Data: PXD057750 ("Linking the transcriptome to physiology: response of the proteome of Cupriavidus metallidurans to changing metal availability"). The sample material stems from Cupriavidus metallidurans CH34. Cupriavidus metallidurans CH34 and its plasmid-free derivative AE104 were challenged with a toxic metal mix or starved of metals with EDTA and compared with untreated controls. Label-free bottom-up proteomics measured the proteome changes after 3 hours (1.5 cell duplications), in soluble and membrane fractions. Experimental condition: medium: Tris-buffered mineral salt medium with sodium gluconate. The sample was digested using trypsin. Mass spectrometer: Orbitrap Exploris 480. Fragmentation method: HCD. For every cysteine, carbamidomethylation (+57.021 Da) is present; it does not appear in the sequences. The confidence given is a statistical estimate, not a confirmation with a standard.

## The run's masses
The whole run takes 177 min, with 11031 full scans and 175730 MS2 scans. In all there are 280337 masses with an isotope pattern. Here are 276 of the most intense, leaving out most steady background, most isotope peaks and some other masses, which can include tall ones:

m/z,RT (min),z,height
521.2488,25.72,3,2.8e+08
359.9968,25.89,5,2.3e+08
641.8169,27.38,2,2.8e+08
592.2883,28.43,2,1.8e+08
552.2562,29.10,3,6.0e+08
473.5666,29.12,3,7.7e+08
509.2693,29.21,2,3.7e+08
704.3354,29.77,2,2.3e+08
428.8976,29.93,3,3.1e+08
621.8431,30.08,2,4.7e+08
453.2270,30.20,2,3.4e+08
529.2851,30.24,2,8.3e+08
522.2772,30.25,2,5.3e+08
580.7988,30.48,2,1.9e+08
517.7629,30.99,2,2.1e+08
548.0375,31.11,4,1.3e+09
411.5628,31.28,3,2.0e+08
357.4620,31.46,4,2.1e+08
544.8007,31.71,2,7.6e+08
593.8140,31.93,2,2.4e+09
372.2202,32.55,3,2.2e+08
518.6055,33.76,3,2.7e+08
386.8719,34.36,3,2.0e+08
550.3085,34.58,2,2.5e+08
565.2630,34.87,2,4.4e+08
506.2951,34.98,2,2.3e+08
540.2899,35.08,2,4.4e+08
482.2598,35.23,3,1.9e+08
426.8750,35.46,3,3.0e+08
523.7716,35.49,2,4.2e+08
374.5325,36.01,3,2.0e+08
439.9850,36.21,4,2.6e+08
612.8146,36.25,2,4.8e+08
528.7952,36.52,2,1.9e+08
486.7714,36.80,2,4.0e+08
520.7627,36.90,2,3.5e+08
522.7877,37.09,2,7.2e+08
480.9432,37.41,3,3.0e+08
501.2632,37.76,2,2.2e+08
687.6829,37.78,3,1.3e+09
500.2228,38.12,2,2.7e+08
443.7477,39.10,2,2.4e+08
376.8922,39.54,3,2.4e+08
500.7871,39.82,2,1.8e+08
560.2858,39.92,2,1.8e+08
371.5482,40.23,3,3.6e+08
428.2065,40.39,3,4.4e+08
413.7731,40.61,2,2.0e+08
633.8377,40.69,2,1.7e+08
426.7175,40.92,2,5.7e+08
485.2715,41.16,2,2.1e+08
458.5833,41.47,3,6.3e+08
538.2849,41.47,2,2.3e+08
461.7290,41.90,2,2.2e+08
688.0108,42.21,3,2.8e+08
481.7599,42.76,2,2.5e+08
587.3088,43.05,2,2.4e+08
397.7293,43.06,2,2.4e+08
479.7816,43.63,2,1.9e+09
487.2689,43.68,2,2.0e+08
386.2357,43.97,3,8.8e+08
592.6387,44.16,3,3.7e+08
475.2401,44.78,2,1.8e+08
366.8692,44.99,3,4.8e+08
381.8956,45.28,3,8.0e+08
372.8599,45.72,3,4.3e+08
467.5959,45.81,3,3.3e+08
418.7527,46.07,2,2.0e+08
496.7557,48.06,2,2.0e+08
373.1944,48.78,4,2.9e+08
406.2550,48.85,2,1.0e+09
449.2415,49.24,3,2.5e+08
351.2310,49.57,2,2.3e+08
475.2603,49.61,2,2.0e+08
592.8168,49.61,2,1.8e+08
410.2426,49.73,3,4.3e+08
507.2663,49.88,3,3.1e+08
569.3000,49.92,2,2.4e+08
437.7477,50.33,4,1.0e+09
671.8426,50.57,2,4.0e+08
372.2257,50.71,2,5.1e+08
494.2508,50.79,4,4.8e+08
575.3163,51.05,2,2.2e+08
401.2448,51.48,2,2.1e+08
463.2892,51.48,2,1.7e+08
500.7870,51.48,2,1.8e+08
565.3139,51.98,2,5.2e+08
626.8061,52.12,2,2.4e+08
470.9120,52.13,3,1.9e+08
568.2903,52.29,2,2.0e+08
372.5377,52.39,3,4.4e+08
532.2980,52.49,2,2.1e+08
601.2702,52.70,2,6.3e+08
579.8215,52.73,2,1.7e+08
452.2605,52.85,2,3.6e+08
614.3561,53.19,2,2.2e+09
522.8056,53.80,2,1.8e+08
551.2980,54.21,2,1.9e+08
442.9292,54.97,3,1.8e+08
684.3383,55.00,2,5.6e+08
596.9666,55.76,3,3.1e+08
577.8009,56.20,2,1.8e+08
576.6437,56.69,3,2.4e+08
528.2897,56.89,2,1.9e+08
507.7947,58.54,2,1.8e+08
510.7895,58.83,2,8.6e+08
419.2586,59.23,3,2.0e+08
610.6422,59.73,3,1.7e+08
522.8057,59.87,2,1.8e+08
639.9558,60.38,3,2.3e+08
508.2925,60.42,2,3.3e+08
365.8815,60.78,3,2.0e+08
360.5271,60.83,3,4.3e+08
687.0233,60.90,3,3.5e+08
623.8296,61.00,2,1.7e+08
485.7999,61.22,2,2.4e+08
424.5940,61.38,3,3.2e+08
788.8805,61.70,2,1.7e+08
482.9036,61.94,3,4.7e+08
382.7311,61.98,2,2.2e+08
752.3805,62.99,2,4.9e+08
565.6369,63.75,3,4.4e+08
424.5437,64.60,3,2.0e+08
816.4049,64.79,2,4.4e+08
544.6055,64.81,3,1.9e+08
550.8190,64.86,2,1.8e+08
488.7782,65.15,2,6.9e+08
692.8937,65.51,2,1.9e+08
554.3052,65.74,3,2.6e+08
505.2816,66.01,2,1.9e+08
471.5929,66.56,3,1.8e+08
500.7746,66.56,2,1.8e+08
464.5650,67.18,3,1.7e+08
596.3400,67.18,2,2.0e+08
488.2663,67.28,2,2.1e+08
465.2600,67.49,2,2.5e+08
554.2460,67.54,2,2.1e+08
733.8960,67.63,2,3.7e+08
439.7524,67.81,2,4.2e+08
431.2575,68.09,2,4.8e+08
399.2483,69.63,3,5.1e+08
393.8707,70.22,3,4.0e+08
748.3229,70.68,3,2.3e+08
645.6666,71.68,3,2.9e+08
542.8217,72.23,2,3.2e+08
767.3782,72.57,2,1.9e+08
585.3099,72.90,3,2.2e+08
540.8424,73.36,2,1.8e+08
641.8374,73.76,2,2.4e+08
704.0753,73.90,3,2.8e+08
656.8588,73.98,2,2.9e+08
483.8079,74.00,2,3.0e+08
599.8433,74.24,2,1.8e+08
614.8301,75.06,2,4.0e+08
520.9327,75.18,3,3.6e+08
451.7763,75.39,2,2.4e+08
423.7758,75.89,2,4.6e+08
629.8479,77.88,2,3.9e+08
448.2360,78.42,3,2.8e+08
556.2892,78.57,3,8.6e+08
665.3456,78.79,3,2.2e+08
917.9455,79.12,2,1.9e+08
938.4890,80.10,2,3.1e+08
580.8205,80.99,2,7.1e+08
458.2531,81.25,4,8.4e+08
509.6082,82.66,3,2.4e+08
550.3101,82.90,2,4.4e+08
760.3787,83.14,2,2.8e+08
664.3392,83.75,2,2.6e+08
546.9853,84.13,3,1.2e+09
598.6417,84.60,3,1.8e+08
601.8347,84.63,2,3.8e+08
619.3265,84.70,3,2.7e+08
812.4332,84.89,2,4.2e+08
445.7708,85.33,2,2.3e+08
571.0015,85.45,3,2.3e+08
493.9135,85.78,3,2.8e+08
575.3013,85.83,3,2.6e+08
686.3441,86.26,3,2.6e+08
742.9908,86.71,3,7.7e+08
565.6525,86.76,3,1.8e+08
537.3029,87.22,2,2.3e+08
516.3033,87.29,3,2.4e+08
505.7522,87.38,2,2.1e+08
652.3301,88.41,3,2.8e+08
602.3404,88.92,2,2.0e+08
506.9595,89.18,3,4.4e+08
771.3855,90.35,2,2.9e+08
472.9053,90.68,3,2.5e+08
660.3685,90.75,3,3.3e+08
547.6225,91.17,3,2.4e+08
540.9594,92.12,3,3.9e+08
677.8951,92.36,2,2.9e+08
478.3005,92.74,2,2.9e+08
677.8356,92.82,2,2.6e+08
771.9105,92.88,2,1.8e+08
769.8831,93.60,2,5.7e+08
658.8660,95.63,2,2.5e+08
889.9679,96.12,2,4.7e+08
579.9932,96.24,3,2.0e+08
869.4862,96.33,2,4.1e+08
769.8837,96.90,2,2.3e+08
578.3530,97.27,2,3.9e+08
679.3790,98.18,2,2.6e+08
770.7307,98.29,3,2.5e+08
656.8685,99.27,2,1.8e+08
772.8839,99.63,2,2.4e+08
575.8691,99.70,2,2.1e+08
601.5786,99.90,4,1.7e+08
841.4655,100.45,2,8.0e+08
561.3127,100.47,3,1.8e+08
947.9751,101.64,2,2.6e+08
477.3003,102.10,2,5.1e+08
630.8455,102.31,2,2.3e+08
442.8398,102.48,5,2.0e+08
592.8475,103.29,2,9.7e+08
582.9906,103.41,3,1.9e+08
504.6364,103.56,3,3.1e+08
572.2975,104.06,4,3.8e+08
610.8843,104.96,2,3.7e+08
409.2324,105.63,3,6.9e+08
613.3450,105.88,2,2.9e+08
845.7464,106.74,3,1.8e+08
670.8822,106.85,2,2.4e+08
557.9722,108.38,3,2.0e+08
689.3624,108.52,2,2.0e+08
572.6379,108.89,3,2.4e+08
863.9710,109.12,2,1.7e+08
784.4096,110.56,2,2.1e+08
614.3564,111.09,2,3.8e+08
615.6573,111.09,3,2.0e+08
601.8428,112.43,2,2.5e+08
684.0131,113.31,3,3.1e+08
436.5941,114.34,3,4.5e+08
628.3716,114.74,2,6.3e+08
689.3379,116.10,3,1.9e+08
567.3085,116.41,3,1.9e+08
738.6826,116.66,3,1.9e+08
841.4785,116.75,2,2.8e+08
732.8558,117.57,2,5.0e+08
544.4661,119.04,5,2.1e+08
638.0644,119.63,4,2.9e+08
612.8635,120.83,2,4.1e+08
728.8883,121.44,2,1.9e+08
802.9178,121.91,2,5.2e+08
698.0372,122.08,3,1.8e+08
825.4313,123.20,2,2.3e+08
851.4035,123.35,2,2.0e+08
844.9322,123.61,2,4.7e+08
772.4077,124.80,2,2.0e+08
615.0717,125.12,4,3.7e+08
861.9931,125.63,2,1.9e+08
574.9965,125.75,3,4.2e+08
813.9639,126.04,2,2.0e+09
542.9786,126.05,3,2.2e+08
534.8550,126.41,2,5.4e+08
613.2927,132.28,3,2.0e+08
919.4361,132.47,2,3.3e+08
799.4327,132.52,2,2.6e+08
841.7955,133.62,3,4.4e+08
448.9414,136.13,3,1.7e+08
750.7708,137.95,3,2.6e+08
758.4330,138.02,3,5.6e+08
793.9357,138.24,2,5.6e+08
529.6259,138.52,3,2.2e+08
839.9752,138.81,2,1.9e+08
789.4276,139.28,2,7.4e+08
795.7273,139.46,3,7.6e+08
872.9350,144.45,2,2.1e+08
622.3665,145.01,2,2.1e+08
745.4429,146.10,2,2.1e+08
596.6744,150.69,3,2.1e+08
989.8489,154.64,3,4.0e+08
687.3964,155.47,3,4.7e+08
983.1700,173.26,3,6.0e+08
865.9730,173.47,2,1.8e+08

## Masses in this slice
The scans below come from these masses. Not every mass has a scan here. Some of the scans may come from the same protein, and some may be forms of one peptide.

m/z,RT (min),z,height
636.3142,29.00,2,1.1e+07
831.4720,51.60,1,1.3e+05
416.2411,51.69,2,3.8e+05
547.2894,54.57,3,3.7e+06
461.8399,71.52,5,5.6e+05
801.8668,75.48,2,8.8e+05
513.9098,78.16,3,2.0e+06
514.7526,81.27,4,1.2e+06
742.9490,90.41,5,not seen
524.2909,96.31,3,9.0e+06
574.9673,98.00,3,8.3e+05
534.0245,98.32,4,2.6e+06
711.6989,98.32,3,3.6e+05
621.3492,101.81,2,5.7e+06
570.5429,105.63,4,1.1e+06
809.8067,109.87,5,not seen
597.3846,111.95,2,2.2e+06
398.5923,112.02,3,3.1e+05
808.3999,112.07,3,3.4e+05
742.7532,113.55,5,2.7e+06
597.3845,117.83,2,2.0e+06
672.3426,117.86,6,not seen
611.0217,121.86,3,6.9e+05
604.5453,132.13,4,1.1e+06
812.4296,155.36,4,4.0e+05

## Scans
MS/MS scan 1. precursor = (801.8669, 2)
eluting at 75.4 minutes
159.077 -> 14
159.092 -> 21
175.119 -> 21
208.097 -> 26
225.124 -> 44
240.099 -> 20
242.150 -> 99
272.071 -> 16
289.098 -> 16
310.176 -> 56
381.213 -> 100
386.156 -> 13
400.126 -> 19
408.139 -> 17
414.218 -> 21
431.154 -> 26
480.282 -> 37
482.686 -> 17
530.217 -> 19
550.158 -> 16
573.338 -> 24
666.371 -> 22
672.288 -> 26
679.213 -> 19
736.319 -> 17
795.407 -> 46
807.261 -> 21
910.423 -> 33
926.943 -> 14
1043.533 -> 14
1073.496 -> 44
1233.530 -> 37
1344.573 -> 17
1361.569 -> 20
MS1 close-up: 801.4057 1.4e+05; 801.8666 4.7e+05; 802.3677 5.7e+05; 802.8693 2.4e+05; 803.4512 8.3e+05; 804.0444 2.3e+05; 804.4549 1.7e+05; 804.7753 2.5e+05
Annotation: 381.21 (y3), 242.15 (b2), 310.18 (y2), 795.41 (y6), 225.12 (b2-NH3), 1073.50 (y8), 480.28 (y4), 1233.53 (y9), 910.42 (y7), 431.15 (int(DEW)), 672.29 (y10-H2O++), 666.37 (y5), 159.09 (imm(W)), 1361.57 (y10), 408.14 (int(YDE)), 736.32 (y11-H2O++), 1344.57 (y10-NH3), 289.10 (int(QC))
Possible peptides:
* LQQCYDEWVAYK: 0.99
Source protein: AFG1-like ATPase (Rmet_2047, Q1LLQ0)

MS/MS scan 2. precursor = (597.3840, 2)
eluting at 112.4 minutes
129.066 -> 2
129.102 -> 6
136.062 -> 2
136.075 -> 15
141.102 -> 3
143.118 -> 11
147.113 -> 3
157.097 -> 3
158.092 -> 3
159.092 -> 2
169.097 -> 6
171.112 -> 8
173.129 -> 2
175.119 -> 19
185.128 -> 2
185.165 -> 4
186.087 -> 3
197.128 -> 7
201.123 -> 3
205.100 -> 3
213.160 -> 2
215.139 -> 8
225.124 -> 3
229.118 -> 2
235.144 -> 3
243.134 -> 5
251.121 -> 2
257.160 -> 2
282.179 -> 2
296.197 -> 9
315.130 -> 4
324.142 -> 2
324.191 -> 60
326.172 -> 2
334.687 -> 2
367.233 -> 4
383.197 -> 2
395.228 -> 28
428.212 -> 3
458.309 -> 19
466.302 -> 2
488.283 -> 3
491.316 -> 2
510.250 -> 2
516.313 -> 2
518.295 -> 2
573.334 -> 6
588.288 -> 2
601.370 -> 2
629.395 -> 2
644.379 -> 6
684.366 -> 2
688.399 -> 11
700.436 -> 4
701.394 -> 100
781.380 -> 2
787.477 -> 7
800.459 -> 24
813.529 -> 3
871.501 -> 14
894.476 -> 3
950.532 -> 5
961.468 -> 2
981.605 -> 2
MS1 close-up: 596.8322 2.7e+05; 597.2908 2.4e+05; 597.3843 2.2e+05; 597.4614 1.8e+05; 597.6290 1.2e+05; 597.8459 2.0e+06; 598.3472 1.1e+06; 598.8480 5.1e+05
Annotation: 129.10 (y1-H2O), 700.44 (y6), 185.17 (a2), 147.11 (y1), 813.53 (y7), 213.16 (b2), 257.16 (y2-H2O), 516.31 (y4), 981.61 (y9), 491.32 (y9++), 629.40 (y5)
Possible peptides:
* VLPAIALLQQK: 0.90
Source protein: AFG1-like ATPase (Rmet_2047, Q1LLQ0)
Likely interfering peptide: ELYVSLVVDR (2+), giving 175.12 (y1), 243.13 (b2), 488.28 (y4), 601.37 (y5), 688.40 (y6), 950.53 (y8)

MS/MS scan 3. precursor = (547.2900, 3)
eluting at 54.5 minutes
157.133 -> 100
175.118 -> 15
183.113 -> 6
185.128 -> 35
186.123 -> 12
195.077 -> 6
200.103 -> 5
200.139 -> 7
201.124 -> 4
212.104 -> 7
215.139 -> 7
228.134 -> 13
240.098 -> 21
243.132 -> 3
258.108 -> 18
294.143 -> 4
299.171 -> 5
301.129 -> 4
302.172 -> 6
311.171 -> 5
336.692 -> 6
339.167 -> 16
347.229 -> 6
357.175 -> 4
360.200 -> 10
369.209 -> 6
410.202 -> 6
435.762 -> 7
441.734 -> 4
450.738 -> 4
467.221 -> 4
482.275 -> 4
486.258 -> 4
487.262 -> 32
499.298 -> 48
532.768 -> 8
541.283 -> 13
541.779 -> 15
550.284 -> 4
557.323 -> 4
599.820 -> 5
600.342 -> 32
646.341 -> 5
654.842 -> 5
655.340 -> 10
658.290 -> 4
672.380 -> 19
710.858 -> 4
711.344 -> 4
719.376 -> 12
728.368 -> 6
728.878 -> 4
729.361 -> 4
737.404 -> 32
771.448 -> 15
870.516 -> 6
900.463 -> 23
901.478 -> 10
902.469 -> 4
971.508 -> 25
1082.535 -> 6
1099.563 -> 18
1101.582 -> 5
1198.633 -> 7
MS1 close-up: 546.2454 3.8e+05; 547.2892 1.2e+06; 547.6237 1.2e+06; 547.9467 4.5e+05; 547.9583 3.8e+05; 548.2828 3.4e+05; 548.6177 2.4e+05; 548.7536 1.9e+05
Annotation: 157.13 (a2), 499.30 (y4), 185.13 (b2), 737.40 (y6), 600.34 (y5), 971.51 (y8), 900.46 (y7), 240.10 (int(EQ-H2O)), 258.11 (int(EQ)), 1099.56 (y9), 339.17 (int(EQV-H2O)), 175.12 (y1), 541.78 (y9-NH3++), 541.28 (precursor-H2O+++), 228.13 (int(QV)), 360.20 (y6-H2O++), 655.34 (y11-NH3++), 200.14 (int(QV-CO)), 1198.63 (y10), 215.14 (int(LE-CO)), 369.21 (y6++), 1082.54 (y9-NH3), 728.37 (y12++), 599.82 (y10++), 299.17 (int(VQA)), 200.10 (int(QA)), 654.84 (y11-H2O++), 550.28 (y9++), 450.74 (y7++), 301.13 (int(YH)), 482.28 (y4-NH3), 357.18 (int(EQV)), 486.26 (y8++), 441.73 (y7-H2O++), 243.13 (int(LE))
Possible peptides:
* ALEQVQAYHTPLNR: 0.99
Source protein: AFG1-like ATPase (Rmet_2047, Q1LLQ0)

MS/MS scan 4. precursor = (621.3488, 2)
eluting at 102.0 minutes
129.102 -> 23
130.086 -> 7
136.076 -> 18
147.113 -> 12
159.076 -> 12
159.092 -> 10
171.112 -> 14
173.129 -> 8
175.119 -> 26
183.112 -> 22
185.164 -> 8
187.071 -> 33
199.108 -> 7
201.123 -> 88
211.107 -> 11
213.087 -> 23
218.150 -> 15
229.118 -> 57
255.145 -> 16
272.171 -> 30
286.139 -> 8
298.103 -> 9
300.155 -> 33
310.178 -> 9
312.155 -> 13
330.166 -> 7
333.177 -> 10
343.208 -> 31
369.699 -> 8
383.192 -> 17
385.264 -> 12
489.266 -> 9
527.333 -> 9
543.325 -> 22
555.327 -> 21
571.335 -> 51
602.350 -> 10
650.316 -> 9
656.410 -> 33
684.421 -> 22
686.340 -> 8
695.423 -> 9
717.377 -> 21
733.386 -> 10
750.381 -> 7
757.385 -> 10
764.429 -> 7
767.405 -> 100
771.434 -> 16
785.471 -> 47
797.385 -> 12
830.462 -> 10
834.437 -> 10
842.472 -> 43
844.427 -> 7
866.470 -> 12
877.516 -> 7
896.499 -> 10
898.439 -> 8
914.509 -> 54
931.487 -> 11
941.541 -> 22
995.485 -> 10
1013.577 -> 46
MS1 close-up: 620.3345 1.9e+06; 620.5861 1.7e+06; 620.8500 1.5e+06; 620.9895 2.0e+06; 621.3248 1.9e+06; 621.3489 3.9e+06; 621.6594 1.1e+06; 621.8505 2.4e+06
Annotation: 201.12 (a2), 229.12 (b2), 914.51 (y7), 571.34 (y4), 785.47 (y6), 1013.58 (y8), 272.17 (y2), 175.12 (y1), 684.42 (y5), 255.15 (y2-NH3), 312.16 (int(VET-H2O)), 211.11 (b2-H2O), 896.50 (y7-H2O), 159.09 (imm(W)), 310.18 (b3-H2O), 330.17 (int(VET))
Possible peptides:
* EVVETIWLPR: 0.99
Source protein: Deacetylase, histone deacetylase family (Rmet_0733, Q1LQF7)

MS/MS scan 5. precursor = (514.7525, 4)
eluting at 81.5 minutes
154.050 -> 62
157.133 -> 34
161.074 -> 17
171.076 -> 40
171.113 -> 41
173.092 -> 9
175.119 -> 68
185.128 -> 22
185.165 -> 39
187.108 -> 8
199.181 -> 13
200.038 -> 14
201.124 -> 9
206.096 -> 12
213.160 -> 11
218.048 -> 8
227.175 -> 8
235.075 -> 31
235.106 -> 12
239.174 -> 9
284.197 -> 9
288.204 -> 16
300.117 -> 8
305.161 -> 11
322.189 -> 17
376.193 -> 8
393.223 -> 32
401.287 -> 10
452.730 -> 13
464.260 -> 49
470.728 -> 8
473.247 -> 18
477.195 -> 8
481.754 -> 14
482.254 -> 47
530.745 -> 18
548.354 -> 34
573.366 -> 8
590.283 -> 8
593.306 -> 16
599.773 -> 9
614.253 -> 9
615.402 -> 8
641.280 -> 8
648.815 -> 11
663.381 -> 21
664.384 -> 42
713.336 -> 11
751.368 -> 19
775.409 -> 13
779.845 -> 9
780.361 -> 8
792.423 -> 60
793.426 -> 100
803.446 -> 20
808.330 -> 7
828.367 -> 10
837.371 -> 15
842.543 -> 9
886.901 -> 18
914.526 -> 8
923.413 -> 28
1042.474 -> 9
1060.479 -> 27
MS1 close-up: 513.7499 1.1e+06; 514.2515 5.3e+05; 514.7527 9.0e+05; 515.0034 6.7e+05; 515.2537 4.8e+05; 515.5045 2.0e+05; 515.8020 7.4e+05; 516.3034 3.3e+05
Annotation: 175.12 (y1), 464.26 (y4), 171.11 (b2), 393.22 (y3), 923.41 (y9), 1060.48 (y10), 751.37 (y7), 530.75 (y10++), 886.90 (y16++), 322.19 (y2), 593.31 (y5), 837.37 (y15++), 305.16 (y2-NH3), 648.82 (y12++), 828.37 (y15-H2O++), 779.85 (y14++), 1042.47 (y10-H2O), 284.20 (b3), 376.19 (y7++), 477.20 (int(VDFD))
Possible peptides:
* VAIVDFDVHHGN(+0.98)GTEAAFR: 0.95
Source protein: Deacetylase, histone deacetylase family (Rmet_0733, Q1LQF7)

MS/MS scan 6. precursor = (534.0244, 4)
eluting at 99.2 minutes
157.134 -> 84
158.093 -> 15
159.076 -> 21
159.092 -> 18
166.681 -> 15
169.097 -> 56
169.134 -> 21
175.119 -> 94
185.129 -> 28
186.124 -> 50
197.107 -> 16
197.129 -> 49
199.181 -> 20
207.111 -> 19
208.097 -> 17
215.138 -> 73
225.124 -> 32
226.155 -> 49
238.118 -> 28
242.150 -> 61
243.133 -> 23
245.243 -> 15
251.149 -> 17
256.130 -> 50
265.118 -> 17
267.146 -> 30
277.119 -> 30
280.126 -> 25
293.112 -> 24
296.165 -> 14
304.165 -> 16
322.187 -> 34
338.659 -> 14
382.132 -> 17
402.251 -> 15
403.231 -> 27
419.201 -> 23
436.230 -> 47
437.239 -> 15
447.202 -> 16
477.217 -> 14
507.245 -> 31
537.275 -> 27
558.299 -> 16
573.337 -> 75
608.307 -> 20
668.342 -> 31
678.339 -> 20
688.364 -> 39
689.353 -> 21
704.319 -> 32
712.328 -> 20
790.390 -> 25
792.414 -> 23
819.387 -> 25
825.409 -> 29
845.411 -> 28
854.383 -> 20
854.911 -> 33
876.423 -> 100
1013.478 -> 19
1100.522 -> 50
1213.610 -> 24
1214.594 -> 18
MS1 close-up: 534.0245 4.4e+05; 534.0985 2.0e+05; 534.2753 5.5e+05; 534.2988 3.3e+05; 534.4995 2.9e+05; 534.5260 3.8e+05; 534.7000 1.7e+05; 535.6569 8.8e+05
Annotation: 876.42 (y8), 175.12 (y1), 573.34 (y5), 242.15 (b2), 1100.52 (y10), 688.36 (y6), 225.12 (b2-NH3), 507.25 (y9++), 845.41 (y15-H2O++), 403.23 (y3), 1213.61 (y11), 1013.48 (y9), 158.09 (y1-NH3), 296.17 (b3-NH3)
Possible peptides:
* LQAIEDHLISHGMDGLLDR: 0.99
Source protein: Deacetylase, histone deacetylase family (Rmet_0733, Q1LQF7)

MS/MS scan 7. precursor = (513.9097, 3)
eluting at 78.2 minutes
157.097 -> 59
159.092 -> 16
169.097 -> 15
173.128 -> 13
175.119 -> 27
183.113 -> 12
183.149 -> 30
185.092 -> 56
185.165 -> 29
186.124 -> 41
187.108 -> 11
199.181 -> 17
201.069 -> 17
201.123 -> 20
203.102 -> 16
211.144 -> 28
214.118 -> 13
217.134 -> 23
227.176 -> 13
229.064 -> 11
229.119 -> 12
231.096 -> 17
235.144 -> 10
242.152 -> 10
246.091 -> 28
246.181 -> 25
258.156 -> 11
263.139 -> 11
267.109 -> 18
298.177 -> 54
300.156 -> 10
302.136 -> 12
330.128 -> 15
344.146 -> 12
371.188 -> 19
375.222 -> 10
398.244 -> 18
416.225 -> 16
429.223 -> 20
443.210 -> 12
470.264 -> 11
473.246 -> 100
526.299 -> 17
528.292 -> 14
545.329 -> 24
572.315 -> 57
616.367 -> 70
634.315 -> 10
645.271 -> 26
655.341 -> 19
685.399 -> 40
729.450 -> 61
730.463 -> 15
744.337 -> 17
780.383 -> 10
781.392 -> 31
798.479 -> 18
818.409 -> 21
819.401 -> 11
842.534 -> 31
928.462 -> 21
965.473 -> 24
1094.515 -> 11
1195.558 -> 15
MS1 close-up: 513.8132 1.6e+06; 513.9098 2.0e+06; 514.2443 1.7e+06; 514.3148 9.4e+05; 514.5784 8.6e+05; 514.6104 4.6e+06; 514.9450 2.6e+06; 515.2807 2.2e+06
Annotation: 246.09 (b2), 965.47 (y7), 818.41 (y6), 655.34 (y5), 526.30 (y4), 1195.56 (y9), 229.06 (b2-NH3), 1094.52 (y8)
Possible peptides:
* MNVTEFYEHELK: 0.90
Source protein: AFG1-like ATPase (Rmet_2047, Q1LLQ0)

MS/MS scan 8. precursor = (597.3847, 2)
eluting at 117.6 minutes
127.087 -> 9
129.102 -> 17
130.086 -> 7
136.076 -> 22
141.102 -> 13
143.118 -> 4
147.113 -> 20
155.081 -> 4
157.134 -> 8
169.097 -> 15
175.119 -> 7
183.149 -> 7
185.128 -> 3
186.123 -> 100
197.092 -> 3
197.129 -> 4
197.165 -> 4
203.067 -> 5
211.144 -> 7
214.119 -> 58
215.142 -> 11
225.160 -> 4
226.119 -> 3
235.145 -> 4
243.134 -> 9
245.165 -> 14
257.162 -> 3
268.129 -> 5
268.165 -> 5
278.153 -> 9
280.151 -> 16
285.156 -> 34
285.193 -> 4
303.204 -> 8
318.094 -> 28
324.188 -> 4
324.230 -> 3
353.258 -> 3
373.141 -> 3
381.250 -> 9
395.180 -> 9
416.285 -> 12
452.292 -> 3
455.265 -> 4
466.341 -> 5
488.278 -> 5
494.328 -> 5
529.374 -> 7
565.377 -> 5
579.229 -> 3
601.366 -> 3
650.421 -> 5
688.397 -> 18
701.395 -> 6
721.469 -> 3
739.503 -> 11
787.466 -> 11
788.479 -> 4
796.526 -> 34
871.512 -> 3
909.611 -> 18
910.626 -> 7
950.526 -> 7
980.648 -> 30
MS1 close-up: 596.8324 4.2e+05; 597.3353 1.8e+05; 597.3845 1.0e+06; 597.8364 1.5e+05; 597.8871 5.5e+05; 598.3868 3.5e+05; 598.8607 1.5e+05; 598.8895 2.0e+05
Annotation: 147.11 (y1), 129.10 (y1-H2O), 381.25 (b4), 130.09 (y1-NH3), 565.38 (b6), 494.33 (b5), 466.34 (a5), 257.16 (y2-H2O)
Possible peptides:
* VLPAIALLQQK: 0.90
Source protein: AFG1-like ATPase (Rmet_2047, Q1LLQ0)
Likely interfering peptide: ELYVSLVVDR (2+), giving 175.12 (y1), 243.13 (b2), 601.37 (y5), 688.40 (y6), 787.47 (y7), 950.53 (y8)

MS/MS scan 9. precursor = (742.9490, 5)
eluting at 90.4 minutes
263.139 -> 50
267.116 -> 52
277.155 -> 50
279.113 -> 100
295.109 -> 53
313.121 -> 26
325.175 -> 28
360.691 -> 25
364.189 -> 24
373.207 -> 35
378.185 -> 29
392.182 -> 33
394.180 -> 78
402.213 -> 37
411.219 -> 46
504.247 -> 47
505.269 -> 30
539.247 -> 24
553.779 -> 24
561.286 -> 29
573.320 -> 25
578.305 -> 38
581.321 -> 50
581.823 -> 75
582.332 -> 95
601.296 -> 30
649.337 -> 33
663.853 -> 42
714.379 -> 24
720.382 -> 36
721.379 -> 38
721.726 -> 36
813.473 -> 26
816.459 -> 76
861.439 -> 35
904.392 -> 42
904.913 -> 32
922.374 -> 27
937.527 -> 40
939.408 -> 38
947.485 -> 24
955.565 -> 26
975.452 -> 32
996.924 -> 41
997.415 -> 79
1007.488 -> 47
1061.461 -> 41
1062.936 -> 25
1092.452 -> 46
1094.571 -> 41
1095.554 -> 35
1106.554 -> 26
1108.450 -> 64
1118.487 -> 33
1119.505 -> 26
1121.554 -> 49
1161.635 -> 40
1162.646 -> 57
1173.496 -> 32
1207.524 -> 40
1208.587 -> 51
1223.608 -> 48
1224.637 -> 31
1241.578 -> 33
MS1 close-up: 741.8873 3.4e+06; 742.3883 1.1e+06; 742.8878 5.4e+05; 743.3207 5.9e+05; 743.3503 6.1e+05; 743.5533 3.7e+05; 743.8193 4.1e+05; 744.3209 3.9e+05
Annotation: 504.25 (b12++), 1007.49 (b12), 411.22 (b10++), 996.92 (y17++), 1061.46 (y18++), 578.31 (b7), 939.41 (y16++), 402.21 (b10-H2O++), 720.38 (b9), 649.34 (b8), 1173.50 (y20-H2O++), 325.18 (b8++), 1106.55 (b13), 360.69 (b9++), 553.78 (b13++)
Possible peptides:
* HAAGAAVAATDAVIAGELEN(+0.98)AFCCARPPGHHAEPDR: 0.40
Source protein: Deacetylase, histone deacetylase family (Rmet_0733, Q1LQF7), if the peptide is right

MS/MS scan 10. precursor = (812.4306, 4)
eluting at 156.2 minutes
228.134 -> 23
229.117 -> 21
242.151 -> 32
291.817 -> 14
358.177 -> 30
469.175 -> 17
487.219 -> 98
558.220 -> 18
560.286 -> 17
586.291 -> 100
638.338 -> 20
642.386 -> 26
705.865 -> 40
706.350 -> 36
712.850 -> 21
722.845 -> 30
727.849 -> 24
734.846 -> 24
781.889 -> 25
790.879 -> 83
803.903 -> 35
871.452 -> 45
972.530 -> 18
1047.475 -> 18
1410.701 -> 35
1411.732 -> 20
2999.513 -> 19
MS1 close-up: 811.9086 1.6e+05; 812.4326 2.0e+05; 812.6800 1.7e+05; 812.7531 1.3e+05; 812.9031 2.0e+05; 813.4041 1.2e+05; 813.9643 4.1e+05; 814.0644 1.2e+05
Annotation: none
Possible peptides: unassigned

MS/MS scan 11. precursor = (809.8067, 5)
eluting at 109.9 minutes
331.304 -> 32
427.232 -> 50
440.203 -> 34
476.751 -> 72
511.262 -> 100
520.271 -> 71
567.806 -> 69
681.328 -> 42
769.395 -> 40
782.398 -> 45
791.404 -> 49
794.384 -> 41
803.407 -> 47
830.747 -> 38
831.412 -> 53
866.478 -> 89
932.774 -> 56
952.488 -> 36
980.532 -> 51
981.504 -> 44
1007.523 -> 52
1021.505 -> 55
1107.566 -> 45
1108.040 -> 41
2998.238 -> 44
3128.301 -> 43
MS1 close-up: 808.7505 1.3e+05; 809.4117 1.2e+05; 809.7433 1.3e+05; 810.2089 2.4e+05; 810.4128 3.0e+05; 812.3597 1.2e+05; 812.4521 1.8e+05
Annotation: 511.26 (b9-H2O++), 866.48 (y8), 476.75 (b8++), 520.27 (b9++), 567.81 (b10-H2O++), 980.53 (y9), 782.40 (b6), 769.40 (y14++), 952.49 (b8)
Possible peptides:
* VHRPEYVASLVAM(+15.99)SPATGYHPIDPDTLMNPHTLTAAR: 0.60
Source protein: Deacetylase, histone deacetylase family (Rmet_0733, Q1LQF7), if the peptide is right

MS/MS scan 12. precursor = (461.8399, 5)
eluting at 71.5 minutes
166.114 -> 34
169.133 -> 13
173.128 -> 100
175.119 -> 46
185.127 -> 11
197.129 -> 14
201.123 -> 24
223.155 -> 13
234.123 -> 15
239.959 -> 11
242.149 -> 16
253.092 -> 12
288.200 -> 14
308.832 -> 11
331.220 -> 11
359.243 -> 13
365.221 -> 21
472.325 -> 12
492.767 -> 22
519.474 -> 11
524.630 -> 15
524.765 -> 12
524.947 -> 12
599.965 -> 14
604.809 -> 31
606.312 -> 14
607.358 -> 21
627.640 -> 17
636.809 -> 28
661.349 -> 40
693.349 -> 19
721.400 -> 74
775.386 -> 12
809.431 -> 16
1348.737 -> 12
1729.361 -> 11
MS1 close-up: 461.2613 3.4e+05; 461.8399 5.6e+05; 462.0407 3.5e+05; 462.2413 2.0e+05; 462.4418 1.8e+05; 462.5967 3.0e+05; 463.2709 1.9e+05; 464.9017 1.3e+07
Annotation: 175.12 (y1), 661.35 (y12-CH4SO++), 166.11 (y2++), 604.81 (y11-CH4SO++), 636.81 (y11++), 492.77 (y9-CH4SO++), 365.22 (y6++), 693.35 (y12++), 242.15 (b2), 524.77 (y9++), 331.22 (y2)
Possible peptides:
* LQAIEDHLISHGM(+15.99)DGLLDRR: 0.90
Source protein: Deacetylase, histone deacetylase family (Rmet_0733, Q1LQF7)

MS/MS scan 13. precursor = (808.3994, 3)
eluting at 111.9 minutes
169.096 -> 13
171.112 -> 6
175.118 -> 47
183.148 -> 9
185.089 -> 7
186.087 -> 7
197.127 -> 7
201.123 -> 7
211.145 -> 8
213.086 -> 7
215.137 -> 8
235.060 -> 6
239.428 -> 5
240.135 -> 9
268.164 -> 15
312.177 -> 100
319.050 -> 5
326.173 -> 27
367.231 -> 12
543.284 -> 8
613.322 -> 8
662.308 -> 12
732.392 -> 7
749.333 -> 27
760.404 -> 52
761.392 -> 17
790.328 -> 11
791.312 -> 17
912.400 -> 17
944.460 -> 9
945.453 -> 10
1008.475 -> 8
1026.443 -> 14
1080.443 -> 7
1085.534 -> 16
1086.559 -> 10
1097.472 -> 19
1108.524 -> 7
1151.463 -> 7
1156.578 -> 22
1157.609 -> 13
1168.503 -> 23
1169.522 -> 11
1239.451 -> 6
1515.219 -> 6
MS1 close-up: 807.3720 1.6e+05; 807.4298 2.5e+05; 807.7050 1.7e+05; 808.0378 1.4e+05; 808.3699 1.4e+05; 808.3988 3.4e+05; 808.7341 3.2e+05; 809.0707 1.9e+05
Annotation: 760.40 (b6), 175.12 (y1), 749.33 (y7), 1168.50 (y11), 1156.58 (b10), 1097.47 (y10), 912.40 (y8), 1026.44 (y9), 662.31 (y6), 543.28 (b9++), 613.32 (b5), 1080.44 (y10-NH3)
Possible peptides:
* RIDEVFPLDAVAANYSGETAER: 0.99
Source protein: GTP 3',8-cyclase (moaA, Q1LKK8)

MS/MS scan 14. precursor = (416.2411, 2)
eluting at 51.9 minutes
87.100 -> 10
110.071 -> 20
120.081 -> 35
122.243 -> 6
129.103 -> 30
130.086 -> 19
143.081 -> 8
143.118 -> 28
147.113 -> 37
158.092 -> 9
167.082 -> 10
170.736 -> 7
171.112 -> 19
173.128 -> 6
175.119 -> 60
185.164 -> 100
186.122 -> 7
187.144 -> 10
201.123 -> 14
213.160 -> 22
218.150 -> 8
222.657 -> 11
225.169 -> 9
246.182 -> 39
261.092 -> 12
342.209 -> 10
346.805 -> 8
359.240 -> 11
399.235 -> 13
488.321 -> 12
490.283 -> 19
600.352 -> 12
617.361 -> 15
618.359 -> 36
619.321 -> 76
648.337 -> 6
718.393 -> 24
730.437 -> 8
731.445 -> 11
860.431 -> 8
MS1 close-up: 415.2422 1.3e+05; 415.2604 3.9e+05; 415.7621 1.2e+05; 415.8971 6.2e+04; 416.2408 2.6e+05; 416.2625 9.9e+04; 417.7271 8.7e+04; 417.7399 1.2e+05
Annotation: 185.16 (a2), 619.32 (y5), 175.12 (y1), 718.39 (y6), 213.16 (b2), 490.28 (y4), 261.09 (int(EM)), 359.24 (y3), 158.09 (y1-NH3)
Possible peptides:
* LVEMLAR: 0.99
Source protein: GTP 3',8-cyclase (moaA, Q1LKK8)

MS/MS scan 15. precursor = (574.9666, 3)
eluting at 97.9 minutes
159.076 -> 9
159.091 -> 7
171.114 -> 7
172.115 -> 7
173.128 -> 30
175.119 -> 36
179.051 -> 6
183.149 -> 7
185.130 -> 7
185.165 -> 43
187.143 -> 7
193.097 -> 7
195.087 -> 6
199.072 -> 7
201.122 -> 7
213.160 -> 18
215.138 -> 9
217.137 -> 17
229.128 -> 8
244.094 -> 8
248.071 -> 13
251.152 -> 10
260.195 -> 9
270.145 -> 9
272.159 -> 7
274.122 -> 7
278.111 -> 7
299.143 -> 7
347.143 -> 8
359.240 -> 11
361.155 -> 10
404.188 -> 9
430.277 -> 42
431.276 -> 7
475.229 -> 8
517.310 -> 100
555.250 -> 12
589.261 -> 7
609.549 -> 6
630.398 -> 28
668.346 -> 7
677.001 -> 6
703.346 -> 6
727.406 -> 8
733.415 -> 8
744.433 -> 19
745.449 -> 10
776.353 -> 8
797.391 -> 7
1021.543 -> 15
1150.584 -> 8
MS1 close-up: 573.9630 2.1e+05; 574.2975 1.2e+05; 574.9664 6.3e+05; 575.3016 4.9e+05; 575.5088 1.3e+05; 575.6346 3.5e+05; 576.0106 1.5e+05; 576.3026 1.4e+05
Annotation: 517.31 (y5), 185.17 (a2), 430.28 (y4), 175.12 (y1), 173.13 (int(LS-CO)), 630.40 (y6), 744.43 (y7), 213.16 (b2), 1021.54 (y10), 248.07 (int(SC)), 359.24 (y3), 361.16 (int(SCL)), 159.08 (int(SA)), 727.41 (y7-NH3), 244.09 (int(EGG)), 1150.58 (y11), 229.13 (y2-NH3), 201.12 (int(LS)), 272.16 (int(LSA)), 278.11 (int(YN)), 185.13 (int(AL)), 274.12 (int(CL)), 703.35 (y13-H2O++)
Possible peptides:
* IVSCLEGGYNLSALAR: 0.99
Source protein: Deacetylase, histone deacetylase family (Rmet_0733, Q1LQF7)

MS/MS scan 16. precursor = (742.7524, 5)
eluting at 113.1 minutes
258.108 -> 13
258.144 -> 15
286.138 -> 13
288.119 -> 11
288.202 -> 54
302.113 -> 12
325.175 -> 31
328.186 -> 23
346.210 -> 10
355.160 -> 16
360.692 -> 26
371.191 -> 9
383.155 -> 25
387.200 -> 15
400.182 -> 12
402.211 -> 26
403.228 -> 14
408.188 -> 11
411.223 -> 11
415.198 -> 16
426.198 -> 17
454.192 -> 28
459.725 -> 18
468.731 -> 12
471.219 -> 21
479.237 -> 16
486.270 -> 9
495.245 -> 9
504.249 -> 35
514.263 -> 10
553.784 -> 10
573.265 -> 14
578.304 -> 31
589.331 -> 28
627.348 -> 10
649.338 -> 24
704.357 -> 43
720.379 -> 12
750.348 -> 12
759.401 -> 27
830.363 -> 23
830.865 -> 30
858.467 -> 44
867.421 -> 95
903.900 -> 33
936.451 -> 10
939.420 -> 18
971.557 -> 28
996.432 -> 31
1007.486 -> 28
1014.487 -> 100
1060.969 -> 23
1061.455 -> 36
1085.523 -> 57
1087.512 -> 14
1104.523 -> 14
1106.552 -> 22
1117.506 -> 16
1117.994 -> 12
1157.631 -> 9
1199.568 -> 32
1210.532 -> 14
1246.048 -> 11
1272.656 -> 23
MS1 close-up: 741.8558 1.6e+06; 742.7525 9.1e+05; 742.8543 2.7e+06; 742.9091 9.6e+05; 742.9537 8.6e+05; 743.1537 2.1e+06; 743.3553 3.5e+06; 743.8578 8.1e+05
Annotation: 504.25 (b12++), 903.90 (y15++), 325.18 (b8++), 996.43 (y17++), 578.30 (b7), 830.87 (y14++ isotope), 1007.49 (b12), 360.69 (b9++), 402.21 (b10-H2O++), 649.34 (b8), 1272.66 (b15-H2O), 830.36 (y14++), 1060.97 (y18++), 1106.55 (b13), 459.73 (b11-H2O++), 939.42 (y16++), 479.24 (b6), 1117.51 (y19++), 387.20 (y3), 1210.53 (y21++), 258.11 (int(AGE)), 286.14 (int(DAV)), 468.73 (b11++), 720.38 (b9), 750.35 (y13++), 411.22 (b10++), 288.12 (int(ATD)), 1246.05 (y22++), 936.45 (b11), 553.78 (b13++), 371.19 (int(IAGE)), 495.25 (b12-H2O++)
Possible peptides:
* HAAGAAVAATDAVIAGELENAFCCARPPGHHAEPDR: 0.99
Source protein: Deacetylase, histone deacetylase family (Rmet_0733, Q1LQF7)

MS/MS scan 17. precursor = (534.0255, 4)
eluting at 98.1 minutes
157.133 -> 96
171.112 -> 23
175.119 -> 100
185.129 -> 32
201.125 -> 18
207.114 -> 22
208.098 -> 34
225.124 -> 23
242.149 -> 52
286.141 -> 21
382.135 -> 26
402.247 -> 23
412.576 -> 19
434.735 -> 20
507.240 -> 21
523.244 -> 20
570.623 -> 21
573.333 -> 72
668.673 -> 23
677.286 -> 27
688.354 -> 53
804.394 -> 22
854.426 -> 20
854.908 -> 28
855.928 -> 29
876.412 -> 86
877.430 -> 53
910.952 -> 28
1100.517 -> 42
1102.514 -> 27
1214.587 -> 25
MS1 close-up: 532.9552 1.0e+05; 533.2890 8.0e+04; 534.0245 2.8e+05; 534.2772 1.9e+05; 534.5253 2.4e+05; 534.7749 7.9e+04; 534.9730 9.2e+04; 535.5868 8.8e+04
Same precursor as scan 6. Recurring here: that scan's b2, y1, y5, y6, y8, y9++ and y10.
Annotation: 175.12 (y1), 157.13 (int(AI-CO)), 876.41 (y8), 573.33 (y5), 688.35 (y6), 242.15 (b2), 1100.52 (y10), 185.13 (int(AI)), 910.95 (y16++), 382.14 (int(EDH)), 171.11 (int(GL)), 225.12 (b2-NH3), 286.14 (int(DGL)), 507.24 (y9++), 854.43 (y15++), 201.13 (int(IS))
Possible peptides:
* LQAIEDHLISHGMDGLLDR: 0.99
Source protein: Deacetylase, histone deacetylase family (Rmet_0733, Q1LQF7)

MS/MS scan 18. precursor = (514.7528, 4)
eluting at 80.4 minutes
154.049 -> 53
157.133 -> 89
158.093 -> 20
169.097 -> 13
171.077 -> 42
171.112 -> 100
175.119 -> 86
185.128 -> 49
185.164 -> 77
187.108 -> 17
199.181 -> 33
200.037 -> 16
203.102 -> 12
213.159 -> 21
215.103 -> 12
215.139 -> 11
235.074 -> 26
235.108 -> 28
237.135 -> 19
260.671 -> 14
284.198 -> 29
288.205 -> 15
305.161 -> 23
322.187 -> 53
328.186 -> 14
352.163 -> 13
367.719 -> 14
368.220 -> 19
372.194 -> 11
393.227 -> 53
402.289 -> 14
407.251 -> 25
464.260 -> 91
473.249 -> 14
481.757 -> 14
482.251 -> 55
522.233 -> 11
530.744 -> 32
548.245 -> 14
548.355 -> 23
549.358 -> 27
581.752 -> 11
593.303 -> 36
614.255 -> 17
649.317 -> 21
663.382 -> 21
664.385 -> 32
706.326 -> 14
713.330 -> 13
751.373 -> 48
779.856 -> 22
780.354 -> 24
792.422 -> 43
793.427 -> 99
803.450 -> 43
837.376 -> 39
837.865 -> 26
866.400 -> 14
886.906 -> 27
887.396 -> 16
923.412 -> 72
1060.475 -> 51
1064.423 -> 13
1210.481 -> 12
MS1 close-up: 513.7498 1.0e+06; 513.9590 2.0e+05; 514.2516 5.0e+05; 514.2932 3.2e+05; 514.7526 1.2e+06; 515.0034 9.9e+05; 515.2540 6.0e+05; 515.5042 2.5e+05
Same precursor as scan 5. The peaks in common include scan 5's y5, y7, y9, y10, y10++, y14++, y15++ and y16++.
Annotation: 171.11 (b2), 464.26 (y4), 157.13 (int(AI-CO)), 175.12 (y1), 185.16 (int(IV-CO)), 923.41 (y9), 393.23 (y3), 322.19 (y2), 1060.48 (y10), 185.13 (int(AI)), 751.37 (y7), 837.38 (y15++), 593.30 (y5), 530.74 (y10++), 284.20 (b3), 886.91 (y16++), 780.35 (y14++ isotope), 305.16 (y2-NH3), 779.86 (y14++), 213.16 (int(IV)), 158.09 (y1-NH3), 237.14 (int(VH)), 187.11 (int(VD-CO)), 328.19 (int(IVD)), 866.40 (y8), 706.33 (y13++), 352.16 (int(DVH)), 215.10 (int(VD)), 522.23 (y10-NH3++)
Possible peptides:
* VAIVDFDVHHGN(+0.98)GTEAAFR: 0.99
Source protein: Deacetylase, histone deacetylase family (Rmet_0733, Q1LQF7)

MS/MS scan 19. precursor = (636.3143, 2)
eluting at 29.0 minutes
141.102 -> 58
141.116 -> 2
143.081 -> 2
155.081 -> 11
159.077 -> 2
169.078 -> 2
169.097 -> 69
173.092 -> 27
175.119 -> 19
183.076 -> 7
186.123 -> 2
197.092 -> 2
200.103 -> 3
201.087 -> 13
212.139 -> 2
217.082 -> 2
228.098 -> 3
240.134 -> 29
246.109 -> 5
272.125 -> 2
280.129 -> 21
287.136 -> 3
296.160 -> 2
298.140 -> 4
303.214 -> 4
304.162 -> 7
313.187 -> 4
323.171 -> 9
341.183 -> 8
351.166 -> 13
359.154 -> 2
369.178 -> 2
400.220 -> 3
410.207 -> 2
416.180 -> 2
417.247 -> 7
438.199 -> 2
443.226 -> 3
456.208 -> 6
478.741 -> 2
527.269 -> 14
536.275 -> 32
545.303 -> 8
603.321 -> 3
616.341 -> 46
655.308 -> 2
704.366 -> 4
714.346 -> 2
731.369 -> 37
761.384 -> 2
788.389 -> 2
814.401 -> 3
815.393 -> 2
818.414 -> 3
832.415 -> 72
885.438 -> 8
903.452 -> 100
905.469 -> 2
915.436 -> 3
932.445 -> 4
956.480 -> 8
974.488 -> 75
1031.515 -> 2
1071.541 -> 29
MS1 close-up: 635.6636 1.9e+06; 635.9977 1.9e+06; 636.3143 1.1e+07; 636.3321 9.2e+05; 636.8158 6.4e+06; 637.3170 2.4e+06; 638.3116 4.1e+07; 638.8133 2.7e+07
Annotation: 903.45 (y8), 974.49 (y9), 832.42 (y7), 169.10 (int(AP)), 141.10 (int(AP-CO)), 616.34 (y5), 731.37 (y6), 536.28 (y10++), 240.13 (int(APA)), 1071.54 (y10), 173.09 (a2), 280.13 (b3-H2O), 175.12 (y1), 527.27 (y10-H2O++), 351.17 (b4-H2O), 201.09 (b2), 341.18 (a4), 545.30 (y4), 885.44 (y8-H2O), 956.48 (y9-H2O), 417.25 (y3), 183.08 (b2-H2O), 304.16 (y2), 456.21 (int(PAATD)), 313.19 (int(AQI)), 298.14 (b3), 200.10 (int(AQ)), 443.23 (y8-H2O++), 400.22 (y3-NH3), 814.40 (y7-H2O), 287.14 (y2-NH3), 416.18 (int(TDAQ)), 815.39 (y7-NH3), 478.74 (y9-H2O++), 714.35 (y6-NH3), 217.08 (int(TD)), 143.08 (int(AA)), 359.15 (int(AATD)), 369.18 (b4)
Possible peptides:
* EAPAATDAQIER: 0.99
Source protein: Deacetylase, histone deacetylase family (Rmet_0733, Q1LQF7)

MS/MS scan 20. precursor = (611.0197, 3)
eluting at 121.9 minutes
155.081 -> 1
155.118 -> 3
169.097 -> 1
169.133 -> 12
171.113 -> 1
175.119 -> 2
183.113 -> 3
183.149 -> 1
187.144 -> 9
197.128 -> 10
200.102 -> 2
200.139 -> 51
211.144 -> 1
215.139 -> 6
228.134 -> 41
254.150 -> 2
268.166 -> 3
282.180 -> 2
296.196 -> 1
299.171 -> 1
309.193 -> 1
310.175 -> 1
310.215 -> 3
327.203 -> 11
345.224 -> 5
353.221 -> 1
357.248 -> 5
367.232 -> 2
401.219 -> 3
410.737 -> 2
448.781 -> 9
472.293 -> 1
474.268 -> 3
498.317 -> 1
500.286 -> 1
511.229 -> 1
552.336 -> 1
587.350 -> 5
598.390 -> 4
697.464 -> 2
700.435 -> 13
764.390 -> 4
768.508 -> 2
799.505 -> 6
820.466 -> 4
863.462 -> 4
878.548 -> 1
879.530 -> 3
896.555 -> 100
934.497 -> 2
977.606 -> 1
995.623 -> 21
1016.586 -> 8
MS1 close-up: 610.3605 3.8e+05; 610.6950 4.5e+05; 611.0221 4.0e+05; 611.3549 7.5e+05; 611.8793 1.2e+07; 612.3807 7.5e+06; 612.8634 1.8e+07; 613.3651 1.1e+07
Annotation: 896.56 (y9), 228.13 (int(AVG)), 448.78 (y9++), 357.25 (y3), 764.39 (b7), 598.39 (y6), 863.46 (b8), 879.53 (y9-NH3), 282.18 (int(LAP)), 697.46 (y7), 934.50 (b9), 310.18 (b3-H2O), 299.17 (int(VAQ))
Possible peptides:
* DVLHGIEVAQAVGLAPIK with an M+1 precursor: 0.85
Source protein: GTP 3',8-cyclase (moaA, Q1LKK8)

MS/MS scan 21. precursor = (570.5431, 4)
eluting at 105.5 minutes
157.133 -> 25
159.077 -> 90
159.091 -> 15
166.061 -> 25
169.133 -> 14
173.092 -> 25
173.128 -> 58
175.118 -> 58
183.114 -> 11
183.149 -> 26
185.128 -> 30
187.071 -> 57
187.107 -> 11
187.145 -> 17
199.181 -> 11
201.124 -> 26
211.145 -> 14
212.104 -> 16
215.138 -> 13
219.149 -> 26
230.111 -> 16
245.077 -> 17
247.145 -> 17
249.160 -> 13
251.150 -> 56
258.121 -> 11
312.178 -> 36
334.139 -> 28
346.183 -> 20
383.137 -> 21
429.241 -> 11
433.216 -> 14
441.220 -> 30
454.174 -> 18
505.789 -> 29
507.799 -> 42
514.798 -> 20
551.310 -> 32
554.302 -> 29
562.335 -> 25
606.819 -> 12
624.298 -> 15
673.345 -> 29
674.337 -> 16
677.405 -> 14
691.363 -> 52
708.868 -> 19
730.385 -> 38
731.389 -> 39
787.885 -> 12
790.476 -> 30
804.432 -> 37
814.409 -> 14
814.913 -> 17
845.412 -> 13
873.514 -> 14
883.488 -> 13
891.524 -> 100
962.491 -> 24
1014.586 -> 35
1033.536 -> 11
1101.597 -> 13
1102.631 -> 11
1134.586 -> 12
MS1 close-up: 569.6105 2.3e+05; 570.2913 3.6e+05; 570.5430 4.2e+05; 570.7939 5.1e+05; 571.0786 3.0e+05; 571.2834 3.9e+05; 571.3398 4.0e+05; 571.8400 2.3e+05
Annotation: 159.08 (a2), 173.13 (int(SI-CO)), 175.12 (y1), 187.07 (b2), 251.15 (int(LH)), 691.36 (y5), 507.80 (y8++), 312.18 (y2), 1014.59 (y8), 551.31 (y9++), 441.22 (y3), 185.13 (int(IA)), 673.35 (y11++), 554.30 (y4), 334.14 (b3), 201.12 (int(SI)), 219.15 (int(FV-CO)), 183.15 (int(PI-CO)), 157.13 (int(IA-CO)), 173.09 (int(TA)), 346.18 (y5++), 708.87 (y12++), 245.08 (int(DE)), 814.91 (y15-NH3++), 247.15 (int(FV)), 212.10 (int(AGT-H2O)), 674.34 (y5-NH3), 230.11 (int(AGT)), 814.41 (y15-H2O++), 211.15 (int(PI)), 1101.60 (y9), 606.82 (y10-H2O++), 787.89 (y14++), 183.11 (int(SI-H2O)), 187.11 (int(VS))
Possible peptides:
* DAFVSIAGTADESPILHIEHR with an M+1 precursor: 0.99
Source protein: AFG1-like ATPase (Rmet_2047, Q1LLQ0)

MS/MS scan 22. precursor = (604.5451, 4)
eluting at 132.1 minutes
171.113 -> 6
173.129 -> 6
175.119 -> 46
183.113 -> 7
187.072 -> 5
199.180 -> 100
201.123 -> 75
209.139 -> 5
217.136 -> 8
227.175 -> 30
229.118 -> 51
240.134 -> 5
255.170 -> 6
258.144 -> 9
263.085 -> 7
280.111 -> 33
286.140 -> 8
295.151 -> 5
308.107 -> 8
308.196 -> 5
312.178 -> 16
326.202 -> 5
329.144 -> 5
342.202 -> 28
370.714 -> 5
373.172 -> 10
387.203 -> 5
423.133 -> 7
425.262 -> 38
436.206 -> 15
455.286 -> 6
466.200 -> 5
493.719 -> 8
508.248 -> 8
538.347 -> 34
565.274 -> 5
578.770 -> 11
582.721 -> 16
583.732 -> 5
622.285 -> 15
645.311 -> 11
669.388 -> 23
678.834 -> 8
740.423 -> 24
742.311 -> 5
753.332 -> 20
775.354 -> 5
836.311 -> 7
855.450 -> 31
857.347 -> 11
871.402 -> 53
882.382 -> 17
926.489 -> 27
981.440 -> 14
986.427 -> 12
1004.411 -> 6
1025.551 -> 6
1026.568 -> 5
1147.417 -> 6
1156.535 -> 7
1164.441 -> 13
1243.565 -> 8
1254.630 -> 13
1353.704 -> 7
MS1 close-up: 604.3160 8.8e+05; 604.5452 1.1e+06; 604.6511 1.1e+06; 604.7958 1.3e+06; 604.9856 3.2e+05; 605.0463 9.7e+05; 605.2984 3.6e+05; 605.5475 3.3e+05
Annotation: 199.18 (a2), 175.12 (y1), 425.26 (y3), 538.35 (y4), 280.11 (int(CF-CO)), 855.45 (y7), 227.18 (b2), 926.49 (y8), 740.42 (y6), 669.39 (y5), 312.18 (y2), 1254.63 (y11), 286.14 (int(DVA)), 308.11 (int(CF)), 1353.70 (y12), 423.13 (int(CFD)), 1025.55 (y9), 171.11 (int(VA)), 295.15 (y2-NH3), 187.07 (int(AD)), 387.20 (b3), 329.14 (int(VND)), 370.71 (y6++)
Possible peptides:
* LICFDEFHVNDVADAMILHR: 0.99
Source protein: AFG1-like ATPase (Rmet_2047, Q1LLQ0)
Likely interfering peptide: DIILLSGLDPEHFADR (3+), giving 229.12 (b2), 342.20 (b3), 455.29 (b4), 508.25 (y4), 645.31 (y5), 871.40 (y7), 986.43 (y8), 1156.54 (y10), 1243.57 (y11)

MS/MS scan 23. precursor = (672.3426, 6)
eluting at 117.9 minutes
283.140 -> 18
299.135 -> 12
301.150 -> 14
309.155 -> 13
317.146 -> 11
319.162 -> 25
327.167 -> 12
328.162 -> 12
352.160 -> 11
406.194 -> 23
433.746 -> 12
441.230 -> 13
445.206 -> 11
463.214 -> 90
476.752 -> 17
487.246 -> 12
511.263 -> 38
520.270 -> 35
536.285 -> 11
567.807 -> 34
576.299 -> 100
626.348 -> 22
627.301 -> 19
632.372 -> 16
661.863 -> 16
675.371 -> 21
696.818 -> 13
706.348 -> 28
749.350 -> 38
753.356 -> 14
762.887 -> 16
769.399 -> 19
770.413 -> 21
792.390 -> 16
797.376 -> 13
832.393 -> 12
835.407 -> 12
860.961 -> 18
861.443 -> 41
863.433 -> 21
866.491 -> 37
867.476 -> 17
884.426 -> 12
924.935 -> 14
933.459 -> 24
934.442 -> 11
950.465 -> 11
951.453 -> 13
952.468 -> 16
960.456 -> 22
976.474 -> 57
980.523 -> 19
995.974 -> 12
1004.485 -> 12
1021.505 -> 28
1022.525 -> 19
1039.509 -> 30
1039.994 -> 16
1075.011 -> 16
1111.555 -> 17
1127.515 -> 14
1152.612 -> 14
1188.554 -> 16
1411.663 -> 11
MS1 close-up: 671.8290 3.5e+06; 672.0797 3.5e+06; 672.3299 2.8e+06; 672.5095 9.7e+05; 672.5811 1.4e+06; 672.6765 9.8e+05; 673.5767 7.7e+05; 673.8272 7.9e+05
Annotation: 511.26 (b9-H2O++), 866.49 (y8), 520.27 (b9++), 567.81 (b10-H2O++), 1021.51 (b9-H2O), 626.35 (b11++), 980.52 (y9), 769.40 (y14++), 476.75 (b8++), 1111.56 (y10), 661.86 (b12++), 632.37 (y6), 1152.61 (b10), 441.23 (b7++), 327.17 (int(PATG)), 433.75 (y8++)
Possible peptides:
* VHRPEYVASLVAMSPATGYHPIDPDTLMNPHTLTAAR: 0.90
Source protein: Deacetylase, histone deacetylase family (Rmet_0733, Q1LQF7)

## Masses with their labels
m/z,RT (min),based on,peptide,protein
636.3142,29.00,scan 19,EAPAATDAQIER,"Deacetylase, histone deacetylase family (Q1LQF7)"
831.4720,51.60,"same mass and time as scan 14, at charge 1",LVEMLAR,moaA
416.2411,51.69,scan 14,LVEMLAR,moaA
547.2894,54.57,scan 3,ALEQVQAYHTPLNR,AFG1-like ATPase (Q1LLQ0)
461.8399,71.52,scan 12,LQAIEDHLISHGM(+15.99)DGLLDRR,"Deacetylase, histone deacetylase family (Q1LQF7)"
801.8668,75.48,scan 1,LQQCYDEWVAYK,AFG1-like ATPase (Q1LLQ0)
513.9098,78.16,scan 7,MNVTEFYEHELK,AFG1-like ATPase (Q1LLQ0)
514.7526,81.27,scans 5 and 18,VAIVDFDVHHGN(+0.98)GTEAAFR,"Deacetylase, histone deacetylase family (Q1LQF7)"
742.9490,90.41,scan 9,HAAGAAVAATDAVIAGELEN(+0.98)AFCCARPPGHHAEPDR (only a guess),"Deacetylase, histone deacetylase family (Q1LQF7), if the peptide is right"
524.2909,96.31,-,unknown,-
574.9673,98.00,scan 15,IVSCLEGGYNLSALAR,"Deacetylase, histone deacetylase family (Q1LQF7)"
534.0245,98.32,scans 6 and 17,LQAIEDHLISHGMDGLLDR,"Deacetylase, histone deacetylase family (Q1LQF7)"
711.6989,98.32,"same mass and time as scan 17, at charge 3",LQAIEDHLISHGMDGLLDR,"Deacetylase, histone deacetylase family (Q1LQF7)"
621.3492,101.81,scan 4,EVVETIWLPR,"Deacetylase, histone deacetylase family (Q1LQF7)"
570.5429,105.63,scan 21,DAFVSIAGTADESPILHIEHR with an M+1 precursor,AFG1-like ATPase (Q1LLQ0)
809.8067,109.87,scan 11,VHRPEYVASLVAM(+15.99)SPATGYHPIDPDTLMNPHTLTAAR (uncertain),"Deacetylase, histone deacetylase family (Q1LQF7), if the peptide is right"
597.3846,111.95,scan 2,VLPAIALLQQK,AFG1-like ATPase (Q1LLQ0)
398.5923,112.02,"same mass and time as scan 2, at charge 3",VLPAIALLQQK,AFG1-like ATPase (Q1LLQ0)
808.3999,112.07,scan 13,RIDEVFPLDAVAANYSGETAER,moaA
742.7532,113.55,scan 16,HAAGAAVAATDAVIAGELENAFCCARPPGHHAEPDR,"Deacetylase, histone deacetylase family (Q1LQF7)"
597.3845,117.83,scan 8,VLPAIALLQQK,AFG1-like ATPase (Q1LLQ0)
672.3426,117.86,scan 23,VHRPEYVASLVAMSPATGYHPIDPDTLMNPHTLTAAR,"Deacetylase, histone deacetylase family (Q1LQF7)"
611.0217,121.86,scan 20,DVLHGIEVAQAVGLAPIK with an M+1 precursor,moaA
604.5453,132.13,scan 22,LICFDEFHVNDVADAMILHR,AFG1-like ATPase (Q1LLQ0)
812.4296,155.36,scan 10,unknown,-

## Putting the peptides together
- Scans 1, 2, 3, 7, 8, 21 and 22: 6 peptides of AFG1-like ATPase (Rmet_2047, Q1LLQ0). These scans cover residues 1-12, 29-40, 125-144, 177-187, 203-216 and 224-244 of its 365 residues.
- Scans 4, 5, 6, 12, 15, 16, 17, 18, 19 and 23: 8 peptides of Deacetylase, histone deacetylase family (Rmet_0733, Q1LQF7). These scans cover residues 27-131, 157-175, 219-228 and 280-295 of its 307 residues. Scans 9 and 11 may belong here too.
- Scans 13, 14 and 20: 3 peptides of GTP 3',8-cyclase (moaA, Q1LKK8). These scans cover residues 136-142, 201-218 and 274-295 of its 395 residues.